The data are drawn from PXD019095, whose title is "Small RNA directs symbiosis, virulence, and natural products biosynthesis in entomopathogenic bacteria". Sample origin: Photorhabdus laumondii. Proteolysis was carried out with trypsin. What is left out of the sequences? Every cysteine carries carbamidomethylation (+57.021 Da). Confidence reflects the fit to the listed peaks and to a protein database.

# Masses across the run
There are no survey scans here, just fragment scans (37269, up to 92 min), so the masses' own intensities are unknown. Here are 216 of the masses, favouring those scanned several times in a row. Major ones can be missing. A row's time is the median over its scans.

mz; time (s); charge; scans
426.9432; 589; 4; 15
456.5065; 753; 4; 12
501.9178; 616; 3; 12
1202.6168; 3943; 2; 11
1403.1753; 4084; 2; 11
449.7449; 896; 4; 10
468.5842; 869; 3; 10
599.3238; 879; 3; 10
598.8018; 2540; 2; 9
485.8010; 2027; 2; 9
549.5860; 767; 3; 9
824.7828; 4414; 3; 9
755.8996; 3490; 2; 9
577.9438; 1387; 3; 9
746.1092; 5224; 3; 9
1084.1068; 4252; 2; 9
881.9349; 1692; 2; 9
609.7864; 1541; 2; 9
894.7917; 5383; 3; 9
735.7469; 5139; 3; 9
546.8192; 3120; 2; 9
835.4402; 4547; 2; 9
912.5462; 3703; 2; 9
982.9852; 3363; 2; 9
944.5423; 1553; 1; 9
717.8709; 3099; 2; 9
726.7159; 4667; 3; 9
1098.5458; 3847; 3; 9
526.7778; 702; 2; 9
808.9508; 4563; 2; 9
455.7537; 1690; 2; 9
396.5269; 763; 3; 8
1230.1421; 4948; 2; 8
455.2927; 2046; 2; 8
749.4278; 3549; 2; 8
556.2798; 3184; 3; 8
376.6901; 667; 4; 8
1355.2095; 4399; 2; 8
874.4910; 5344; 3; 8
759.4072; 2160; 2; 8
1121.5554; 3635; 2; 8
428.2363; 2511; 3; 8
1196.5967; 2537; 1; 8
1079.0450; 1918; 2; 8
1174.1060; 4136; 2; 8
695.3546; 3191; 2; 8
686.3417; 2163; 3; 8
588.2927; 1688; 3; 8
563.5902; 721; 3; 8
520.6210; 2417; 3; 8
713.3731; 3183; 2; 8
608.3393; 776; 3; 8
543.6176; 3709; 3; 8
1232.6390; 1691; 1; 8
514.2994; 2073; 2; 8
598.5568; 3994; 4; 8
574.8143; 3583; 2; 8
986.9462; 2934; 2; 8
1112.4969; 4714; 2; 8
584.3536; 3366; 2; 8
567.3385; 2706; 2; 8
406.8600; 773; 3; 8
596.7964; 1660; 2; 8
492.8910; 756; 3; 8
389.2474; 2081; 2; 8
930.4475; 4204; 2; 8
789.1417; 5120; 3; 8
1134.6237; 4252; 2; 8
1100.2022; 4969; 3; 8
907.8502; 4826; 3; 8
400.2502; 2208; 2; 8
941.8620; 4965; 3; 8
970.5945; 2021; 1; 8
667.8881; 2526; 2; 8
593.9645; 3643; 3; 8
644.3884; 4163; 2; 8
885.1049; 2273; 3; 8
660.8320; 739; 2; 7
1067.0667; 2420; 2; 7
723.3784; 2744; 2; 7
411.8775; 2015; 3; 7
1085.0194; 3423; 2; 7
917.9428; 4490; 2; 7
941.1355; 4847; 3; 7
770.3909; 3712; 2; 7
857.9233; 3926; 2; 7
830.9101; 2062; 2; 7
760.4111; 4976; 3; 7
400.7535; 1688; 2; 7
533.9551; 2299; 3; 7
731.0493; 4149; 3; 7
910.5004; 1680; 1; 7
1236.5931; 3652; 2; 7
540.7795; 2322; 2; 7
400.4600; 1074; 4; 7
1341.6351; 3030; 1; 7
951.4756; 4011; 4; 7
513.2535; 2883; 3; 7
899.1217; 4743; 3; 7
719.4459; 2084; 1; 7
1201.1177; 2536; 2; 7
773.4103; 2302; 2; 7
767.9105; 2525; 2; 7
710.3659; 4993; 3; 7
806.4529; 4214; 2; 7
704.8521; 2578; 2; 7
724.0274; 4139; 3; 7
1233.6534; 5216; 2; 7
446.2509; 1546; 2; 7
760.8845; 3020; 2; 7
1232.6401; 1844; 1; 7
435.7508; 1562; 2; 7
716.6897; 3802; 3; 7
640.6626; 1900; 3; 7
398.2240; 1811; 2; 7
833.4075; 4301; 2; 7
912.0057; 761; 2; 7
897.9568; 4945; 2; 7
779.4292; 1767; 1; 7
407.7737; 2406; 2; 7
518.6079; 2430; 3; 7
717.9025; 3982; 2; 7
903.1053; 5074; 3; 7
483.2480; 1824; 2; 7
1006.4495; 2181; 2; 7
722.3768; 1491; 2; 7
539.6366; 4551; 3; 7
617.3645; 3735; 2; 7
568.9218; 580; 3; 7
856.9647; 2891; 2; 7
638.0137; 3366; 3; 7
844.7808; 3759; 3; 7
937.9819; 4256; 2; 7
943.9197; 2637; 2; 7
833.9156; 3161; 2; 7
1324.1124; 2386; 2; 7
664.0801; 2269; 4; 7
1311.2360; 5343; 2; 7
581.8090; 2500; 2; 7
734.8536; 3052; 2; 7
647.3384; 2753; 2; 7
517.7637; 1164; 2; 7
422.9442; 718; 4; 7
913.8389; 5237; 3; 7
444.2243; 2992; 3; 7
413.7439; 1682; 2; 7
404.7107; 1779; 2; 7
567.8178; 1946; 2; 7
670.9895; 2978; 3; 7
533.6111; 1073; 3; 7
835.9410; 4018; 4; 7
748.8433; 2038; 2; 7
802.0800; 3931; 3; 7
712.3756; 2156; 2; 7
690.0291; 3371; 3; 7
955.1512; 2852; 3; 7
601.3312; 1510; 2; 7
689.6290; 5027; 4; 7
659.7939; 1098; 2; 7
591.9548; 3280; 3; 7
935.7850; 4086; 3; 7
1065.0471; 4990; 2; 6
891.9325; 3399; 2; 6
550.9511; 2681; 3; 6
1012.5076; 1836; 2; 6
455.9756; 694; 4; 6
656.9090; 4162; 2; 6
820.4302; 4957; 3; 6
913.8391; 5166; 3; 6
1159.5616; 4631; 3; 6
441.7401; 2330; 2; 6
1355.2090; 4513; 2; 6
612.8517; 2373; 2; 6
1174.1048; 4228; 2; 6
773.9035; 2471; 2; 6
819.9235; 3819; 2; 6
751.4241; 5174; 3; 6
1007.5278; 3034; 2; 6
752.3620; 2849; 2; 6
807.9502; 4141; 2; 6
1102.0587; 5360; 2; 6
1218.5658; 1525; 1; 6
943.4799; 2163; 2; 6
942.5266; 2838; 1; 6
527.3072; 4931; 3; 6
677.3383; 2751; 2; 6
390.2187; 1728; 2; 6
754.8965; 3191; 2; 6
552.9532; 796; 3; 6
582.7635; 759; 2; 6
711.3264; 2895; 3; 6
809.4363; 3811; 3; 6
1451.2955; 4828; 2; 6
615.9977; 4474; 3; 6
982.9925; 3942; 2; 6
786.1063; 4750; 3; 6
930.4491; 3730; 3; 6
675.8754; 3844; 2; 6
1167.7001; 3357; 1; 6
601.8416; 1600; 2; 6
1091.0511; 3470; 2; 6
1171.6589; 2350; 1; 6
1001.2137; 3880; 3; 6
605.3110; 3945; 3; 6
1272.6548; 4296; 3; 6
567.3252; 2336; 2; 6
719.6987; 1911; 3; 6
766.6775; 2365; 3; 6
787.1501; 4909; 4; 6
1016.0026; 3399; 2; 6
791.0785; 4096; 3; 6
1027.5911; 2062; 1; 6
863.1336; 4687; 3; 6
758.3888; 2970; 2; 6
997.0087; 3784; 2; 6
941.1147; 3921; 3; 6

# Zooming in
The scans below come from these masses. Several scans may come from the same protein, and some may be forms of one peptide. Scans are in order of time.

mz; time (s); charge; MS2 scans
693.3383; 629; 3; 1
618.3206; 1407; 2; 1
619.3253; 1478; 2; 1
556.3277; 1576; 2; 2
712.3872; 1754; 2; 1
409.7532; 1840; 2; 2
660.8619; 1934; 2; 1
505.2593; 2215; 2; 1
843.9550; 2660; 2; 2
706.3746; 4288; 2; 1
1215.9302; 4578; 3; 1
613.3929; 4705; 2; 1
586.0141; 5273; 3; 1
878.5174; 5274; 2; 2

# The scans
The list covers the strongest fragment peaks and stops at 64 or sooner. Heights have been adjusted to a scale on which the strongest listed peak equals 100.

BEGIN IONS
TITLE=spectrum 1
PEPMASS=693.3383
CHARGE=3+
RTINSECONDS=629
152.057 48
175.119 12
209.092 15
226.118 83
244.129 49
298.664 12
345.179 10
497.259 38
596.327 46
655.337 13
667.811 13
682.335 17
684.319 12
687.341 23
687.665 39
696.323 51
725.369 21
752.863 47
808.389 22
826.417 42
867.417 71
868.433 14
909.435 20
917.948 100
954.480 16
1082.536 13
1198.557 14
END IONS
Top hit: DKTTQIGHDQQTEVAHNR
Match confidence: 99%
Source protein: Type VI secretion system tip protein VgrG (tssI, A0A6L9JL59)
Fragment matches: {"y16++": 917.948, "b2-H2O": 226.118, "y15++": 867.417, "y12++": 696.323, "b2": 244.129, "y13++": 752.863, "y5": 596.327, "y7": 826.417, "precursor-NH3+++": 687.665, "y4": 497.259, "y6": 725.369, "y16-NH3++": 909.435, "y8": 954.480, "y11++": 667.811, "y9": 1082.536, "y1": 175.119, "y5++": 298.664, "b3": 345.179}

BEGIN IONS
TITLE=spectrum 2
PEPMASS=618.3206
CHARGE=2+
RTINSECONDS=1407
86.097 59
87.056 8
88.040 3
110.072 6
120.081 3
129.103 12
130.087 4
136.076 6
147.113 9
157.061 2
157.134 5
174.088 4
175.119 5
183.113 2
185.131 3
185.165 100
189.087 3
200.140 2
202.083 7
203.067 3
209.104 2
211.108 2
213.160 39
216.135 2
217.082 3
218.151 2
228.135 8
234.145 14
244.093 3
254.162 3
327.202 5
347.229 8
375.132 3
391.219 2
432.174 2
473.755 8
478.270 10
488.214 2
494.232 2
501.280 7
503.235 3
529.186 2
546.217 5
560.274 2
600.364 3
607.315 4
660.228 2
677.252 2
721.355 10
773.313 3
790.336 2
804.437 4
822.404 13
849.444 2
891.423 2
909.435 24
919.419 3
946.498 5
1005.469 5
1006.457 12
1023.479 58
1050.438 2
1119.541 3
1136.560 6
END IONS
Top hit: VLNSTNEMLSK
Match confidence: 99%
Source protein: Toxin VasX N-terminal region domain-containing protein (GPY51_24255, A0A6L9JXN9)
Fragment matches: {"a2": 185.165, "imm. L/I": 86.097, "y9": 1023.479, "b2": 213.160, "y8": 909.435, "y2": 234.145, "y7": 822.404, "y1-H2O": 129.103, "y9-NH3": 1006.457, "y6": 721.355, "y4": 478.270, "y1": 147.113, "int(LN)": 228.135, "y3": 347.229, "imm. N": 87.056, "int(NS)": 202.083, "y10": 1136.560, "b3": 327.202, "y9-H2O": 1005.469, "y5": 607.315, "y1-NH3": 130.087, "int(NS-CO)": 174.088, "int(NE)": 244.093, "y10-NH3": 1119.541, "y9-H2O++": 503.235, "int(NEM)": 375.132, "int(ST)": 189.087, "y8-H2O": 891.423, "y2-H2O": 216.135, "int(STNE)": 432.174, "int(LN-CO)": 200.140, "y10-NH3++": 560.274, "int(NEML)": 488.214}

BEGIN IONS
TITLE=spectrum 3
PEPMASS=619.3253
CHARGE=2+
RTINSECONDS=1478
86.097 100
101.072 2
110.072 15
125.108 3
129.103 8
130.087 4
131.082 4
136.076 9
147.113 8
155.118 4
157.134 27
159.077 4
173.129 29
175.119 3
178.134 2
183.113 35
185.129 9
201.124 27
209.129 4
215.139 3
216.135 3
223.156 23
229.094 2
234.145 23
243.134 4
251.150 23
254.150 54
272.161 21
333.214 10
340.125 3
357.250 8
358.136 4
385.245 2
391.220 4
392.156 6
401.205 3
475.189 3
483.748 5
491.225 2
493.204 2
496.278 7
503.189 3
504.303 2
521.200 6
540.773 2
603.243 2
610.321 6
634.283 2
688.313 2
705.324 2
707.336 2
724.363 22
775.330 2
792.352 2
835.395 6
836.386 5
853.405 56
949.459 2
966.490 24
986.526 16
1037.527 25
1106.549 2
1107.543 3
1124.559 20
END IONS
Top hit: LSAIENNYVSK
Match confidence: 99%
Source protein: Cation:dicarboxylase symporter family transporter (GPY51_20555, A0A6L9JTX7)
Fragment matches: {"imm. L/I": 86.097, "y7": 853.405, "b3-H2O": 254.150, "b2-H2O": 183.113, "a2": 173.129, "int(AI-CO)": 157.134, "b2": 201.124, "y9": 1037.527, "y8": 966.490, "y2": 234.145, "y6": 724.363, "b3": 272.161, "y10": 1124.559, "y3": 333.214, "imm. Y": 136.076, "int(AI)": 185.129, "y1": 147.113, "a4": 357.250, "y1-H2O": 129.103, "y4": 496.278, "y5": 610.321, "int(ENNY)": 521.200, "y7-H2O": 835.395, "int(NNY)": 392.156, "y7-NH3": 836.386, "y8++": 483.748, "int(ENN)": 358.136, "int(SA)": 159.077, "int(SA-CO)": 131.082, "int(IE)": 243.134, "y1-NH3": 130.087, "int(ENN-H2O)": 340.125, "int(SAIE)": 401.205, "y10-NH3": 1107.543, "int(IE-CO)": 215.139, "y2-H2O": 216.135, "int(NN)": 229.094, "y6-NH3": 707.336, "y10-H2O": 1106.549, "b4": 385.245, "int(NNYV)": 491.225, "y8-NH3": 949.459}

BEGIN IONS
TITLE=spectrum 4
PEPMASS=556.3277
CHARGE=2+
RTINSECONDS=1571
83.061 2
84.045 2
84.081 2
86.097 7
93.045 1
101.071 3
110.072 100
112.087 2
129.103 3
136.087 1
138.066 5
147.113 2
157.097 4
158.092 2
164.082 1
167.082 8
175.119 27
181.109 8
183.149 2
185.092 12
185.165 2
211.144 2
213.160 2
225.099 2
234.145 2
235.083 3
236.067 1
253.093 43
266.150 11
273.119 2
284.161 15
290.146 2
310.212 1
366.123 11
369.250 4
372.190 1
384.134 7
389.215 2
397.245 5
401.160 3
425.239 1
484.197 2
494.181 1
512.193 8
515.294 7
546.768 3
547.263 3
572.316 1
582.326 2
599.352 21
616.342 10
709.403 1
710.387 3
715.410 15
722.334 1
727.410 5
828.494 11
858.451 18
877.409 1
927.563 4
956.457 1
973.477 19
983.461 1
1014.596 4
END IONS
Top hit: PSVIVTPAATR
Match confidence: 99%
Source protein: Type II toxin-antitoxin system RelE/ParE family toxin (GPY51_06535, A0A6L9JH76)
Fragment matches: {"y1": 175.119, "y7": 715.410, "b3": 284.161, "b2": 185.092, "y8": 828.494, "b3-H2O": 266.150, "y6": 616.342, "b2-H2O": 167.082, "y5": 515.294, "imm. L/I": 86.097, "b4": 397.245, "a2": 157.097, "y9": 927.563, "y10": 1014.596, "a4": 369.250, "imm. R-NH3": 112.087, "y1-NH3": 158.092}

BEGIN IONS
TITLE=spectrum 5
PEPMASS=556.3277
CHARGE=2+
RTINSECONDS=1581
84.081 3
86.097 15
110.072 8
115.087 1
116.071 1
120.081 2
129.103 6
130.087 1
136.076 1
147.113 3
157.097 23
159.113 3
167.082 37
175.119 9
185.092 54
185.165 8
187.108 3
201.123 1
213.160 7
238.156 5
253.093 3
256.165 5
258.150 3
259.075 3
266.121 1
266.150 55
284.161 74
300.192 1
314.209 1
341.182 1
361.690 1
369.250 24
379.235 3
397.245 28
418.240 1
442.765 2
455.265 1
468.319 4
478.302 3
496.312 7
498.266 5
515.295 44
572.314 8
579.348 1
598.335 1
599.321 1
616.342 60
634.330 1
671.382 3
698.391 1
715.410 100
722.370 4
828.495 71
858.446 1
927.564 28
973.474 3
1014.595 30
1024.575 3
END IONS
Same precursor as scan 4 and at about the same time. Recurring here: that scan's b4, y1, y5, y6, y7, y8, y9 and y10.
Top hit: PSVIVTPAATR
Match confidence: 99%
Source protein: Type II toxin-antitoxin system RelE/ParE family toxin (GPY51_06535, A0A6L9JH76)
Fragment matches: {"y7": 715.410, "b3": 284.161, "y8": 828.495, "y6": 616.342, "b3-H2O": 266.150, "b2": 185.092, "y5": 515.295, "b2-H2O": 167.082, "y10": 1014.595, "b4": 397.245, "y9": 927.564, "a4": 369.250, "a2": 157.097, "imm. L/I": 86.097, "y1": 175.119, "int(VI-CO)": 185.165, "int(VI)": 213.160, "b5": 496.312, "a3": 256.165, "y5-NH3": 498.266, "a5": 468.319, "y5++": 258.150, "int(SV)": 187.108, "b4-H2O": 379.235, "b5-H2O": 478.302, "int(SV-CO)": 159.113, "int(SVI)": 300.192, "int(VT)": 201.123, "y6-NH3": 599.321, "b6-H2O": 579.348, "int(IVT)": 314.209, "y4": 418.240, "int(TPAA)": 341.182, "y6-H2O": 598.335}

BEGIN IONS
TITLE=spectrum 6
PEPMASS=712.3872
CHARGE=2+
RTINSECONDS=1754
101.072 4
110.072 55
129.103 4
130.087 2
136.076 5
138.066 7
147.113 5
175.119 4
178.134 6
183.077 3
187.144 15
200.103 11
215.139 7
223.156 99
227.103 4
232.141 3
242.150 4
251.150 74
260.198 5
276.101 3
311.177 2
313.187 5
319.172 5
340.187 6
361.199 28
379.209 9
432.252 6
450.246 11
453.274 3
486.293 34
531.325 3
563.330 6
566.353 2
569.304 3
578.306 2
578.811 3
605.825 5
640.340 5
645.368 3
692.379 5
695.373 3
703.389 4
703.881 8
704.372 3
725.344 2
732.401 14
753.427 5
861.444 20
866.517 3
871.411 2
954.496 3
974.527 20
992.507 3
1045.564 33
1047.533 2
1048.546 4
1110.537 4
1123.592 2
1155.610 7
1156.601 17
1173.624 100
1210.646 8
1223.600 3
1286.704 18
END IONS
Top hit: HIQALESNVLSGR
Match confidence: 99%
Source protein: Type II toxin-antitoxin system RelE/ParE family toxin (GPY51_06535, A0A6L9JH76)
Fragment matches: {"y11": 1173.624, "a2": 223.156, "b2": 251.150, "imm. H": 110.072, "y10": 1045.564, "b3-H2O": 361.199, "y9": 974.527, "y8": 861.444, "y12": 1286.704, "y11-NH3": 1156.601, "y7": 732.401, "b4": 450.246, "int(QA)": 200.103, "b3": 379.209, "y11-H2O": 1155.610, "y4": 432.252, "b5": 563.330, "int(IQA)": 313.187, "y3": 319.172, "b6": 692.379, "int(IQ)": 242.150, "y1": 175.119, "imm. Q": 101.072, "y2": 232.141, "b9": 992.507, "y5": 531.325, "y11-H2O++ isotope": 578.811, "y6": 645.368, "y11-H2O++": 578.306}

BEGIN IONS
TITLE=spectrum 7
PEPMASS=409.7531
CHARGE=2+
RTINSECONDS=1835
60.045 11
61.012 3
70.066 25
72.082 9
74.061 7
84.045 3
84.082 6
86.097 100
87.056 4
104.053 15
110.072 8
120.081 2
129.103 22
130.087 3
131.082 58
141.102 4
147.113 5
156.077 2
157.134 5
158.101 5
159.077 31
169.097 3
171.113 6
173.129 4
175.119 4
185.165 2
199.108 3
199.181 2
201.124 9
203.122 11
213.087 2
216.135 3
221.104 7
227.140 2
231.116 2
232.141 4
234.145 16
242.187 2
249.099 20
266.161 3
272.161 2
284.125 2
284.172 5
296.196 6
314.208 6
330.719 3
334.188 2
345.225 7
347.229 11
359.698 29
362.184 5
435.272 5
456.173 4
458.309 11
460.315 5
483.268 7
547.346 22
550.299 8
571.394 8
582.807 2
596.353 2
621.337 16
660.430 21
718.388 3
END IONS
Top hit: SALSIISK
Match confidence: 99%
Source protein: Type II toxin-antitoxin system RelE/ParE family toxin (GPY51_06535, A0A6L9JH76)
Fragment matches: {"imm. L/I": 86.097, "a2": 131.082, "b2": 159.077, "y1-H2O": 129.103, "y5": 547.346, "y6": 660.430, "y2": 234.145, "a1": 60.045, "y3": 347.229, "int(LS)": 201.124, "int(LSI-H2O)": 296.196, "int(LSI)": 314.208, "imm. K-NH3": 84.082, "y1": 147.113, "y4": 460.315, "int(LS-CO)": 173.129, "y6++": 330.719, "y2-H2O": 216.135, "y1-NH3": 130.087, "b3": 272.161}
Looks chimeric with: TPADLFR (2+), giving y1 175.119, b2 199.108, y3 435.272, y4 550.299, y5 621.337, y6 718.388

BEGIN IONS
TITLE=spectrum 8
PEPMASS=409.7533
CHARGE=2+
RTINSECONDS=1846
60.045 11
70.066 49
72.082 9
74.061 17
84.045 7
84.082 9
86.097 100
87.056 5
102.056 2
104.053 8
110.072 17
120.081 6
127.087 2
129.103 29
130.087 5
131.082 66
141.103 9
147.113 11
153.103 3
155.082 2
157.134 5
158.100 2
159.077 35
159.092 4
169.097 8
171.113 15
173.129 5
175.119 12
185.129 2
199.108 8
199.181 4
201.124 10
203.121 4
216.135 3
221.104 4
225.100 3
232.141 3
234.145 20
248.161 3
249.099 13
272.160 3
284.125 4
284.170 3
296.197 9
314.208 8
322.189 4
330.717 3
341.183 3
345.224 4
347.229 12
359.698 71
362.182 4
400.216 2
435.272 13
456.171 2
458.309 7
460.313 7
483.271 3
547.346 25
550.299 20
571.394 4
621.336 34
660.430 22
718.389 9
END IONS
Same precursor as scan 7 and at about the same time. Recurring here: that scan's b3, y1, y2, y3, y4, y5, y6 and y6++.
Top hit: SALSIISK
Match confidence: 99%
Source protein: Type II toxin-antitoxin system RelE/ParE family toxin (GPY51_06535, A0A6L9JH76)
Fragment matches: {"imm. L/I": 86.097, "a2": 131.082, "b2": 159.077, "y1-H2O": 129.103, "y5": 547.346, "y6": 660.430, "y2": 234.145, "y3": 347.229, "a1": 60.045, "y1": 147.113, "int(LS)": 201.124, "int(LSI-H2O)": 296.197, "imm. K-NH3": 84.082, "int(LSI)": 314.208, "y4": 460.313, "int(LS-CO)": 173.129, "y1-NH3": 130.087, "int(AL-CO)": 157.134, "b3": 272.160, "y6++": 330.717, "y2-H2O": 216.135, "b4-H2O": 341.183, "int(AL)": 185.129}
Looks chimeric with: TPADLFR (2+), giving y1 175.119, b2 199.108, y2 322.189, y3 435.272, y4 550.299, y5 621.336, y6 718.389

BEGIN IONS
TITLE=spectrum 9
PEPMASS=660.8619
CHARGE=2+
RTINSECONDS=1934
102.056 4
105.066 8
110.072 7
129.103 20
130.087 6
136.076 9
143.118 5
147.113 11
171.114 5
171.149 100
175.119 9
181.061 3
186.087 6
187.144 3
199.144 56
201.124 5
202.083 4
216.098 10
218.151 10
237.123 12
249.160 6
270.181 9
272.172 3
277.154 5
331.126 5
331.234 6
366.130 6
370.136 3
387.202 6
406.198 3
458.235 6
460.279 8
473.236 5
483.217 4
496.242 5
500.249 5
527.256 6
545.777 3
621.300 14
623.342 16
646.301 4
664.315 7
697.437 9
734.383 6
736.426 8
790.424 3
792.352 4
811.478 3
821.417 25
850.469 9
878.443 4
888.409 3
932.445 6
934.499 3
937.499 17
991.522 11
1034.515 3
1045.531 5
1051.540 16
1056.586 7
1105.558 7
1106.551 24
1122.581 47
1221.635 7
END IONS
Top hit: VVANSNIYEIAK
Match confidence: 99%
Source protein: Cation:dicarboxylase symporter family transporter (GPY51_20555, A0A6L9JTX7)
Fragment matches: {"a2": 171.149, "b2": 199.144, "y10": 1122.581, "y1-H2O": 129.103, "y8": 937.499, "y5": 623.342, "y9": 1051.540, "y1": 147.113, "y2": 218.151, "b3": 270.181, "y7": 850.469, "imm. Y": 136.076, "y4": 460.279, "y6": 736.426, "y10-NH3": 1105.558, "int(IY-CO)": 249.160, "y3": 331.234, "y1-NH3": 130.087, "int(AN)": 186.087, "int(IY)": 277.154, "y2-NH3": 201.124, "int(VA-CO)": 143.118, "int(VA)": 171.114, "imm. E": 102.056, "int(NS)": 202.083, "y9-NH3": 1034.515, "int(IYE)": 406.198}

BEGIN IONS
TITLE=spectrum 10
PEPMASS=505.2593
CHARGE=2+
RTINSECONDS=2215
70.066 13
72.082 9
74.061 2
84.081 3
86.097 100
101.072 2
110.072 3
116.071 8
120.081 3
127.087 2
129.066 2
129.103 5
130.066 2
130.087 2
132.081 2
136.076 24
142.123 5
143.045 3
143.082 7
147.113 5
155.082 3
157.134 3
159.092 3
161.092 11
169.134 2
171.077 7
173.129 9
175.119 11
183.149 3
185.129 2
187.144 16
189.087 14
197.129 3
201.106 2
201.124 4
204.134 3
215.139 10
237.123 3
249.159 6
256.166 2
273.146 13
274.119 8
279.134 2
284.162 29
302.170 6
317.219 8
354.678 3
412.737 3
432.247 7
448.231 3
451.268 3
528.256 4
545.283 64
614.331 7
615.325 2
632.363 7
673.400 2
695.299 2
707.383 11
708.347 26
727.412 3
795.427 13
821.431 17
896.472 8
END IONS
Top hit: STLYPWSR
Match confidence: 99%
Source protein: Toxin VasX N-terminal region domain-containing protein (GPY51_24255, A0A6L9JXN9)
Fragment matches: {"imm. L/I": 86.097, "y4": 545.283, "b3-H2O": 284.162, "y5": 708.347, "imm. Y": 136.076, "y6": 821.431, "int(TL-CO)": 187.144, "b2": 189.087, "imm. P": 70.066, "y4++": 273.146, "a2": 161.092, "y1": 175.119, "int(TL)": 215.139, "int(WS)": 274.119, "b2-H2O": 171.077, "b3": 302.170, "y4-NH3": 528.256, "int(TL-H2O)": 197.129, "y5++": 354.678, "imm. W": 159.092, "y3": 448.231, "imm. T": 74.061}

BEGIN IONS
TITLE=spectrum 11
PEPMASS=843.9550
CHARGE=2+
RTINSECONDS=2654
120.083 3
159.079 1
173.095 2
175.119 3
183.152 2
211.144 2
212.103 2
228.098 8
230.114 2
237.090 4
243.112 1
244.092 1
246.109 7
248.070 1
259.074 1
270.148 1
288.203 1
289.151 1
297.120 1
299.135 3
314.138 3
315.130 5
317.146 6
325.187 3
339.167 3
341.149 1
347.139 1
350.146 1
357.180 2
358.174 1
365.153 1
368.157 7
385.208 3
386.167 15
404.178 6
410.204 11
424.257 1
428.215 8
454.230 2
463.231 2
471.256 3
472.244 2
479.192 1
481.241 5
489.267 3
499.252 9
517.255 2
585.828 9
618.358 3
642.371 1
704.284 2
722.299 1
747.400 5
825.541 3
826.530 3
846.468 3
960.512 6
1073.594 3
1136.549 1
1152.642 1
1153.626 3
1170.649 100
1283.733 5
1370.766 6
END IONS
Top hit: SSAASIPLNVETQTLR
Match confidence: 99%
Source protein: Cation:dicarboxylase symporter family transporter (GPY51_20555, A0A6L9JTX7)
Fragment matches: {"y10": 1170.649, "b5-H2O": 386.167, "b6-H2O": 499.252, "y10++": 585.828, "b3-H2O": 228.098, "b3": 246.109, "b5": 404.178, "b4": 317.146, "y8": 960.512, "y12": 1370.766, "y6": 747.400, "y11": 1283.733, "y1": 175.119, "y5": 618.358, "b4-H2O": 299.135, "y7": 846.468, "int(PLN)": 325.187, "y10-NH3": 1153.626, "y9": 1073.594, "int(TQ)": 230.114, "int(IP-CO)": 183.152, "int(TQ-H2O)": 212.103, "int(IP)": 211.144, "y8-NH3++": 472.244, "a4": 289.151, "y11++": 642.371, "int(PLNV)": 424.257, "y2": 288.203, "y10-H2O": 1152.642, "int(SA)": 159.079}

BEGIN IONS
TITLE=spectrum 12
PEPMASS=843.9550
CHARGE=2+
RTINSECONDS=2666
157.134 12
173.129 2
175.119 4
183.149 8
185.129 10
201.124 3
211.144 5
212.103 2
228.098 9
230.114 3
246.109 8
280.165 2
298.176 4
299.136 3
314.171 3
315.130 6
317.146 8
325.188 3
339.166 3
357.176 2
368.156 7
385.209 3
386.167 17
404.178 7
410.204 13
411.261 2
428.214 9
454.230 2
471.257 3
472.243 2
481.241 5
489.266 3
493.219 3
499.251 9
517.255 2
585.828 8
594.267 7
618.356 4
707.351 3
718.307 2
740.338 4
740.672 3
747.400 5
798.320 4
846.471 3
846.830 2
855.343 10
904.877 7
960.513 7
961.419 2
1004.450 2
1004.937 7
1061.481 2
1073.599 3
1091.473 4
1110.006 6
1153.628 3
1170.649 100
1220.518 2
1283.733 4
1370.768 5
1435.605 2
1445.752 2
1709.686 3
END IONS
Same precursor as scan 11 and at about the same time. Recurring here: that scan's y6, y7, y8, y9, y10, y10++, y11 and y12.
Top hit: SSAASIPLNVETQTLR
Match confidence: 99%
Source protein: Cation:dicarboxylase symporter family transporter (GPY51_20555, A0A6L9JTX7)
Fragment matches: {"y10": 1170.649, "b5-H2O": 386.167, "b3-H2O": 228.098, "b6-H2O": 499.251, "int(IP-CO)": 183.149, "y10++": 585.828, "b4": 317.146, "b3": 246.109, "b5": 404.178, "y8": 960.513, "int(IP)": 211.144, "y6": 747.400, "y12": 1370.768, "y11": 1283.733, "y1": 175.119, "y5": 618.356, "int(SIP)": 298.176, "int(PLN)": 325.188, "b4-H2O": 299.136, "y7": 846.471, "int(SI)": 201.124, "int(TQ)": 230.114, "y9": 1073.599, "y10-NH3": 1153.628, "int(SI-CO)": 173.129, "int(TQ-H2O)": 212.103, "int(SIPL)": 411.261, "y8-NH3++": 472.243, "int(SIP-H2O)": 280.165}

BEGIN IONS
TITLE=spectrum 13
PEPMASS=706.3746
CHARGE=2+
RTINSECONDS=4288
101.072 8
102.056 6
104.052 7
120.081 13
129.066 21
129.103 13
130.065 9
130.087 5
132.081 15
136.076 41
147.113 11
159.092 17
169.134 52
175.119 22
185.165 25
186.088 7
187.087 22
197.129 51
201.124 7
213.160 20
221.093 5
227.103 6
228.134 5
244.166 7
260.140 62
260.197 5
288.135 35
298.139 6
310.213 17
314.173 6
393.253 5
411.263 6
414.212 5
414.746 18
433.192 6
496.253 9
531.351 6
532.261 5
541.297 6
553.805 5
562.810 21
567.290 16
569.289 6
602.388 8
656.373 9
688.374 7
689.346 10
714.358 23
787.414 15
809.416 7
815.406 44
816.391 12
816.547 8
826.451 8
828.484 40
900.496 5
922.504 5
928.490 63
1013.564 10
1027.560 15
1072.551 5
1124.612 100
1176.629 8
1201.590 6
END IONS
Top hit: TWPVLTFAFSSR
Match confidence: 99%
Source protein: Cation:dicarboxylase symporter family transporter (GPY51_20555, A0A6L9JTX7)
Fragment matches: {"y10": 1124.612, "y8": 928.490, "a2": 260.140, "int(PV-CO)": 169.134, "int(PV)": 197.129, "y7": 815.406, "b2": 288.135, "int(VL-CO)": 185.165, "y6": 714.358, "y1": 175.119, "y10++": 562.810, "int(VL)": 213.160, "int(PVL)": 310.213, "imm. W": 159.092, "y5": 567.290, "y9": 1027.560, "imm. F": 120.081, "y4": 496.253, "int(PVLT)": 411.263, "y10-H2O++": 553.805}

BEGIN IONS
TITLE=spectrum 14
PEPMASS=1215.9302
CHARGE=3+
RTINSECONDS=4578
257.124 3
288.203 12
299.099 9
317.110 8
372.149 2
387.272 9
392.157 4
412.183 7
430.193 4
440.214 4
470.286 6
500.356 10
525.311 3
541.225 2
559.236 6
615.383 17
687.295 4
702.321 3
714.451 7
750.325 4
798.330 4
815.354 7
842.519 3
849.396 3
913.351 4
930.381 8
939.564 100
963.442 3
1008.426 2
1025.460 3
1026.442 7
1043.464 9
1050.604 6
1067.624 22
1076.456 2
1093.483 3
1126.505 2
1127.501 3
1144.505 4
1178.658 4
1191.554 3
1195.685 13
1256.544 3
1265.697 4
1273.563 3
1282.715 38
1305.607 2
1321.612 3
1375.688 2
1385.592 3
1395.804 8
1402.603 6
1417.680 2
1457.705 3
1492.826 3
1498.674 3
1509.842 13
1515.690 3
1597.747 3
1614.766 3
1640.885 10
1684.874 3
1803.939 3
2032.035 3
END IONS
Top hit: DNSLEQQDITEELVNNYMNLSQQPQVDLVIR
Match confidence: 99%
Source protein: Ditrans,polycis-undecaprenyl-diphosphate synthase ((2E,6E)-farnesyl-diphosphate specific) (uppS, Q7N8P2)
Fragment matches: {"y8": 939.564, "y11": 1282.715, "y9": 1067.624, "y5": 615.383, "y13": 1509.842, "y10": 1195.685, "y2": 288.203, "y4": 500.356, "y14": 1640.885, "b3-H2O": 299.099, "b9": 1043.464, "y3": 387.272, "y12": 1395.804, "b8": 930.381, "b3": 317.110, "b9-NH3": 1026.442, "y6": 714.451, "b4-H2O": 412.183, "b7": 815.354, "y8++": 470.286, "b5": 559.236, "y9-NH3": 1050.604, "b12": 1402.603, "b4": 430.193, "b6": 687.295, "int(NNY)": 392.157, "b10": 1144.505, "y11-NH3": 1265.697, "b7-NH3": 798.330, "y10-NH3": 1178.658, "int(PQVD)": 440.214, "b8-NH3": 913.351, "b9-H2O": 1025.460, "y9-H2O++": 525.311, "b13": 1515.690, "b14": 1614.766, "y17": 2032.035, "int(QQ)": 257.124, "y15": 1803.939, "b11": 1273.563, "y13-NH3": 1492.826, "y7": 842.519, "b10-H2O isotope": 1127.501, "b10-H2O": 1126.505, "int(QQD)": 372.149, "b5-H2O": 541.225}

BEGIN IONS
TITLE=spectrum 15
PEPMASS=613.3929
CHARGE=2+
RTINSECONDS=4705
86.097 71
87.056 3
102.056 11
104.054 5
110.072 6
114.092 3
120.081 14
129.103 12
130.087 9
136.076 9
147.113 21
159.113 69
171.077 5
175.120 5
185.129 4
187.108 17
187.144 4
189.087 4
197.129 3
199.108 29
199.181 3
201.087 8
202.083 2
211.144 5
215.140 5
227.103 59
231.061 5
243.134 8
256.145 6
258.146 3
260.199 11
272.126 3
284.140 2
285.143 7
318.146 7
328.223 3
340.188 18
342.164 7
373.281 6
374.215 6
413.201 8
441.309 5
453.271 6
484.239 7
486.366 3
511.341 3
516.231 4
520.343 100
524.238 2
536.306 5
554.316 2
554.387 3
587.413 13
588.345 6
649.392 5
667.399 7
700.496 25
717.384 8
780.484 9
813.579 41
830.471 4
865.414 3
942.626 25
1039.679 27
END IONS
Top hit: SVPEILTILLK
Match confidence: 99%
Source protein: Type VI secretion system tip protein VgrG (tssI, A0A6L9JL59)
Fragment matches: {"y9++": 520.343, "imm. L/I": 86.097, "a2": 159.113, "int(PE)": 227.103, "y7": 813.579, "int(PE-CO)": 199.108, "y9": 1039.679, "y8": 942.626, "y6": 700.496, "y1": 147.113, "int(PEI)": 340.188, "b2": 187.108, "y5": 587.413, "y1-H2O": 129.103, "y2": 260.199, "imm. E": 102.056, "y1-NH3": 130.087, "int(EI)": 243.134, "b4": 413.201, "int(PEILTI)": 667.399, "y3": 373.281, "int(PEIL)": 453.271, "int(ILTI)": 441.309, "int(LT)": 215.140, "int(LT-CO)": 187.144, "y4": 486.366, "int(VP)": 197.129, "int(ILT)": 328.223, "y9-H2O++": 511.341, "int(PEILT)": 554.316}

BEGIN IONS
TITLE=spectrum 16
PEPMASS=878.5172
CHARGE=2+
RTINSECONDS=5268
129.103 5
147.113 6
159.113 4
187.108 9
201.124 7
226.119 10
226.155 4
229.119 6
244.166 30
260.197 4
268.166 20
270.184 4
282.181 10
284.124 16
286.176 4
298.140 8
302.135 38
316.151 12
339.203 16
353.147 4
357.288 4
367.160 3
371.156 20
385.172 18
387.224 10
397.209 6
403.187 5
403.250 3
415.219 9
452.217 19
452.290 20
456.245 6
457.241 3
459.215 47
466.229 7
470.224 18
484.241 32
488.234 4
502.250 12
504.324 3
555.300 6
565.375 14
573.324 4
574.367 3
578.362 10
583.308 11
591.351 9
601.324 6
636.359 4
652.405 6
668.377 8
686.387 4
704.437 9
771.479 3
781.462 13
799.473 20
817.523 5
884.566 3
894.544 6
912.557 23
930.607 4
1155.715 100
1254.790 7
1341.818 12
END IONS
Top hit: VSDLSVPQLILSFIPK
Match confidence: 99%
Source protein: Cation:dicarboxylase symporter family transporter (GPY51_20555, A0A6L9JTX7)
Fragment matches: {"y10": 1155.715, "b3": 302.135, "b5-H2O": 484.241, "y2": 244.166, "int(PQLI)": 452.290, "int(PQL)": 339.203, "b3-H2O": 284.124, "int(PQLIL)": 565.375, "b5": 502.250, "int(SDL)": 316.151, "y12": 1341.818, "b6-H2O": 583.308, "a4": 387.224, "y10++": 578.362, "int(PQ)": 226.119, "b4": 415.219, "y6": 704.437, "b2": 187.108, "y5": 591.351, "int(SDL-H2O)": 298.140, "y11": 1254.790, "int(LS)": 201.124, "y1": 147.113, "int(PQLILS)": 652.405, "b6": 601.324, "int(DL)": 229.119, "b4-H2O": 397.209, "y7": 817.523, "y1-H2O": 129.103, "int(SDLS)": 403.187, "a2": 159.113, "y8": 930.607, "a6": 573.324, "y2-H2O": 226.155, "y4": 504.324}

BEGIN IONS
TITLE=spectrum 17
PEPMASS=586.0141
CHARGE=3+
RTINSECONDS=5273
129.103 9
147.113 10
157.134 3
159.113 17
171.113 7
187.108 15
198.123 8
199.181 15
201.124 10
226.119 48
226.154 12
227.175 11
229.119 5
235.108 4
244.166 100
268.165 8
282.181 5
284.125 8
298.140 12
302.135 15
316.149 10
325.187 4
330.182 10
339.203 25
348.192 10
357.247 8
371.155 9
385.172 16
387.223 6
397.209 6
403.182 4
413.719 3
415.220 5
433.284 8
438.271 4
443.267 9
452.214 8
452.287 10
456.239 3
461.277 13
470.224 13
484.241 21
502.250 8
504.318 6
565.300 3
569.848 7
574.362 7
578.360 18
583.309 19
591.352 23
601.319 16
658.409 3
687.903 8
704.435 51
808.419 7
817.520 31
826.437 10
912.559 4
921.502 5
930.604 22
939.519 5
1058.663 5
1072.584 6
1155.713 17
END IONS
The same neutral mass as scan 16, at another charge and at about the same time. The peaks in common include that scan's y2, y4, y5, y6, y7, y8, y10 and y10++.
Top hit: VSDLSVPQLILSFIPK
Match confidence: 99%
Source protein: Cation:dicarboxylase symporter family transporter (GPY51_20555, A0A6L9JTX7)
Fragment matches: {"y2": 244.166, "y6": 704.435, "int(PQ)": 226.119, "y7": 817.520, "int(PQL)": 339.203, "y5": 591.352, "y8": 930.604, "b5-H2O": 484.241, "b6-H2O": 583.309, "y10++": 578.360, "a2": 159.113, "y10": 1155.713, "b6": 601.319, "int(LI-CO)": 199.181, "b3": 302.135, "b2": 187.108, "int(ILSF)": 461.277, "y2-H2O": 226.154, "int(SDL-H2O)": 298.140, "int(LI)": 227.175, "y1": 147.113, "int(PQLI)": 452.287, "b8": 826.437, "int(LS)": 201.124, "int(SDL)": 316.149, "int(LSF)": 348.192, "int(LSF-H2O)": 330.182, "y1-H2O": 129.103, "b5": 502.250, "y3": 357.247, "int(PQ-CO)": 198.123, "b3-H2O": 284.125, "y10-NH3++": 569.848, "b8-H2O": 808.419, "b4-H2O": 397.209, "y4": 504.318, "a4": 387.223, "int(DL)": 229.119, "b4": 415.220, "b9": 939.519, "y9": 1058.663, "b9-H2O": 921.502, "int(VPQL)": 438.271, "int(SF)": 235.108, "int(VPQ)": 325.187, "int(SDLS)": 403.182}

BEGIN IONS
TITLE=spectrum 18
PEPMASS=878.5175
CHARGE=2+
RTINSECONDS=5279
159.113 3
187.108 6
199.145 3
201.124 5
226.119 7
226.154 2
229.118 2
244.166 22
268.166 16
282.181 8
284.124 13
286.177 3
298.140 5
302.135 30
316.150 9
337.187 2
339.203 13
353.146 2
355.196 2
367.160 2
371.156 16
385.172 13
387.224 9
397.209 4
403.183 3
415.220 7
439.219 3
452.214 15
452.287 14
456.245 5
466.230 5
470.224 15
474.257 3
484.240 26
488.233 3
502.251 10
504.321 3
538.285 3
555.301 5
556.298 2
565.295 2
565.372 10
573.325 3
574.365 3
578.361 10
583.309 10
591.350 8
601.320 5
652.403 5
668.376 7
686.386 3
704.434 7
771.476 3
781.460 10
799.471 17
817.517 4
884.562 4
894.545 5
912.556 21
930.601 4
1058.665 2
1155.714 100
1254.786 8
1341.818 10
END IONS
The same neutral mass as scan 17, in a different charge state and at about the same time. The peaks in common include scan 17's y4, y5, y6, y7, y8, y9, y10 and y10++.
Top hit: VSDLSVPQLILSFIPK
Match confidence: 99%
Source protein: Cation:dicarboxylase symporter family transporter (GPY51_20555, A0A6L9JTX7)
Fragment matches: {"y10": 1155.714, "b3": 302.135, "b5-H2O": 484.240, "y2": 244.166, "int(PQLI)": 452.287, "int(PQL)": 339.203, "b3-H2O": 284.124, "b6-H2O": 583.309, "y10++": 578.361, "b5": 502.251, "y12": 1341.818, "int(PQLIL)": 565.372, "int(SDL)": 316.150, "a4": 387.224, "y11": 1254.786, "y5": 591.350, "b4": 415.220, "y6": 704.434, "int(PQ)": 226.119, "b2": 187.108, "int(SDL-H2O)": 298.140, "int(PQLILS)": 652.403, "int(LS)": 201.124, "b6": 601.320, "y7": 817.517, "b4-H2O": 397.209, "y8": 930.601, "a6": 573.325, "int(SDLS)": 403.183, "a2": 159.113, "a5": 474.257, "y4": 504.321, "y2-H2O": 226.154, "int(DL)": 229.118, "y9": 1058.665}

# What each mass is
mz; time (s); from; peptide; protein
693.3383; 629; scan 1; DKTTQIGHDQQTEVAHNR; tssI
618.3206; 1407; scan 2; VLNSTNEMLSK; Toxin VasX N-terminal region domain-containing protein (A0A6L9JXN9)
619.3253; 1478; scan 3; LSAIENNYVSK; Cation:dicarboxylase symporter family transporter (A0A6L9JTX7)
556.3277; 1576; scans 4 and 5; PSVIVTPAATR; Type II toxin-antitoxin system RelE/ParE family toxin (A0A6L9JH76)
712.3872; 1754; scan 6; HIQALESNVLSGR; Type II toxin-antitoxin system RelE/ParE family toxin (A0A6L9JH76)
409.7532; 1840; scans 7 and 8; SALSIISK; Type II toxin-antitoxin system RelE/ParE family toxin (A0A6L9JH76)
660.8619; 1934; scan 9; VVANSNIYEIAK; Cation:dicarboxylase symporter family transporter (A0A6L9JTX7)
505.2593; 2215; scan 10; STLYPWSR; Toxin VasX N-terminal region domain-containing protein (A0A6L9JXN9)
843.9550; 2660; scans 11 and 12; SSAASIPLNVETQTLR; Cation:dicarboxylase symporter family transporter (A0A6L9JTX7)
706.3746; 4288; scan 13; TWPVLTFAFSSR; Cation:dicarboxylase symporter family transporter (A0A6L9JTX7)
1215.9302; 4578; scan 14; DNSLEQQDITEELVNNYMNLSQQPQVDLVIR; uppS
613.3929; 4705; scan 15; SVPEILTILLK; tssI
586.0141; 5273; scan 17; VSDLSVPQLILSFIPK; Cation:dicarboxylase symporter family transporter (A0A6L9JTX7)
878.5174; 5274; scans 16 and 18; VSDLSVPQLILSFIPK; Cation:dicarboxylase symporter family transporter (A0A6L9JTX7)

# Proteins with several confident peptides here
- Scans 1 and 15: 2 peptides of Type VI secretion system tip protein VgrG (tssI, A0A6L9JL59). These scans cover residues 122-132 and 505-522 of its 713 residues.
- Scans 2 and 10: 2 peptides of Toxin VasX N-terminal region domain-containing protein (GPY51_24255, A0A6L9JXN9). These scans cover residues 227-234 and 561-571 of its 614 residues.
- Scans 3, 9, 11, 12, 13, 16, 17 and 18: 5 peptides of Cation:dicarboxylase symporter family transporter (GPY51_20555, A0A6L9JTX7). These scans cover residues 149-175, 250-261 and 298-325 of its 465 residues.
- Scans 4, 5, 6, 7 and 8: 3 peptides of Type II toxin-antitoxin system RelE/ParE family toxin (GPY51_06535, A0A6L9JH76). These scans cover residues 2-12 and 31-51 of its 98 residues.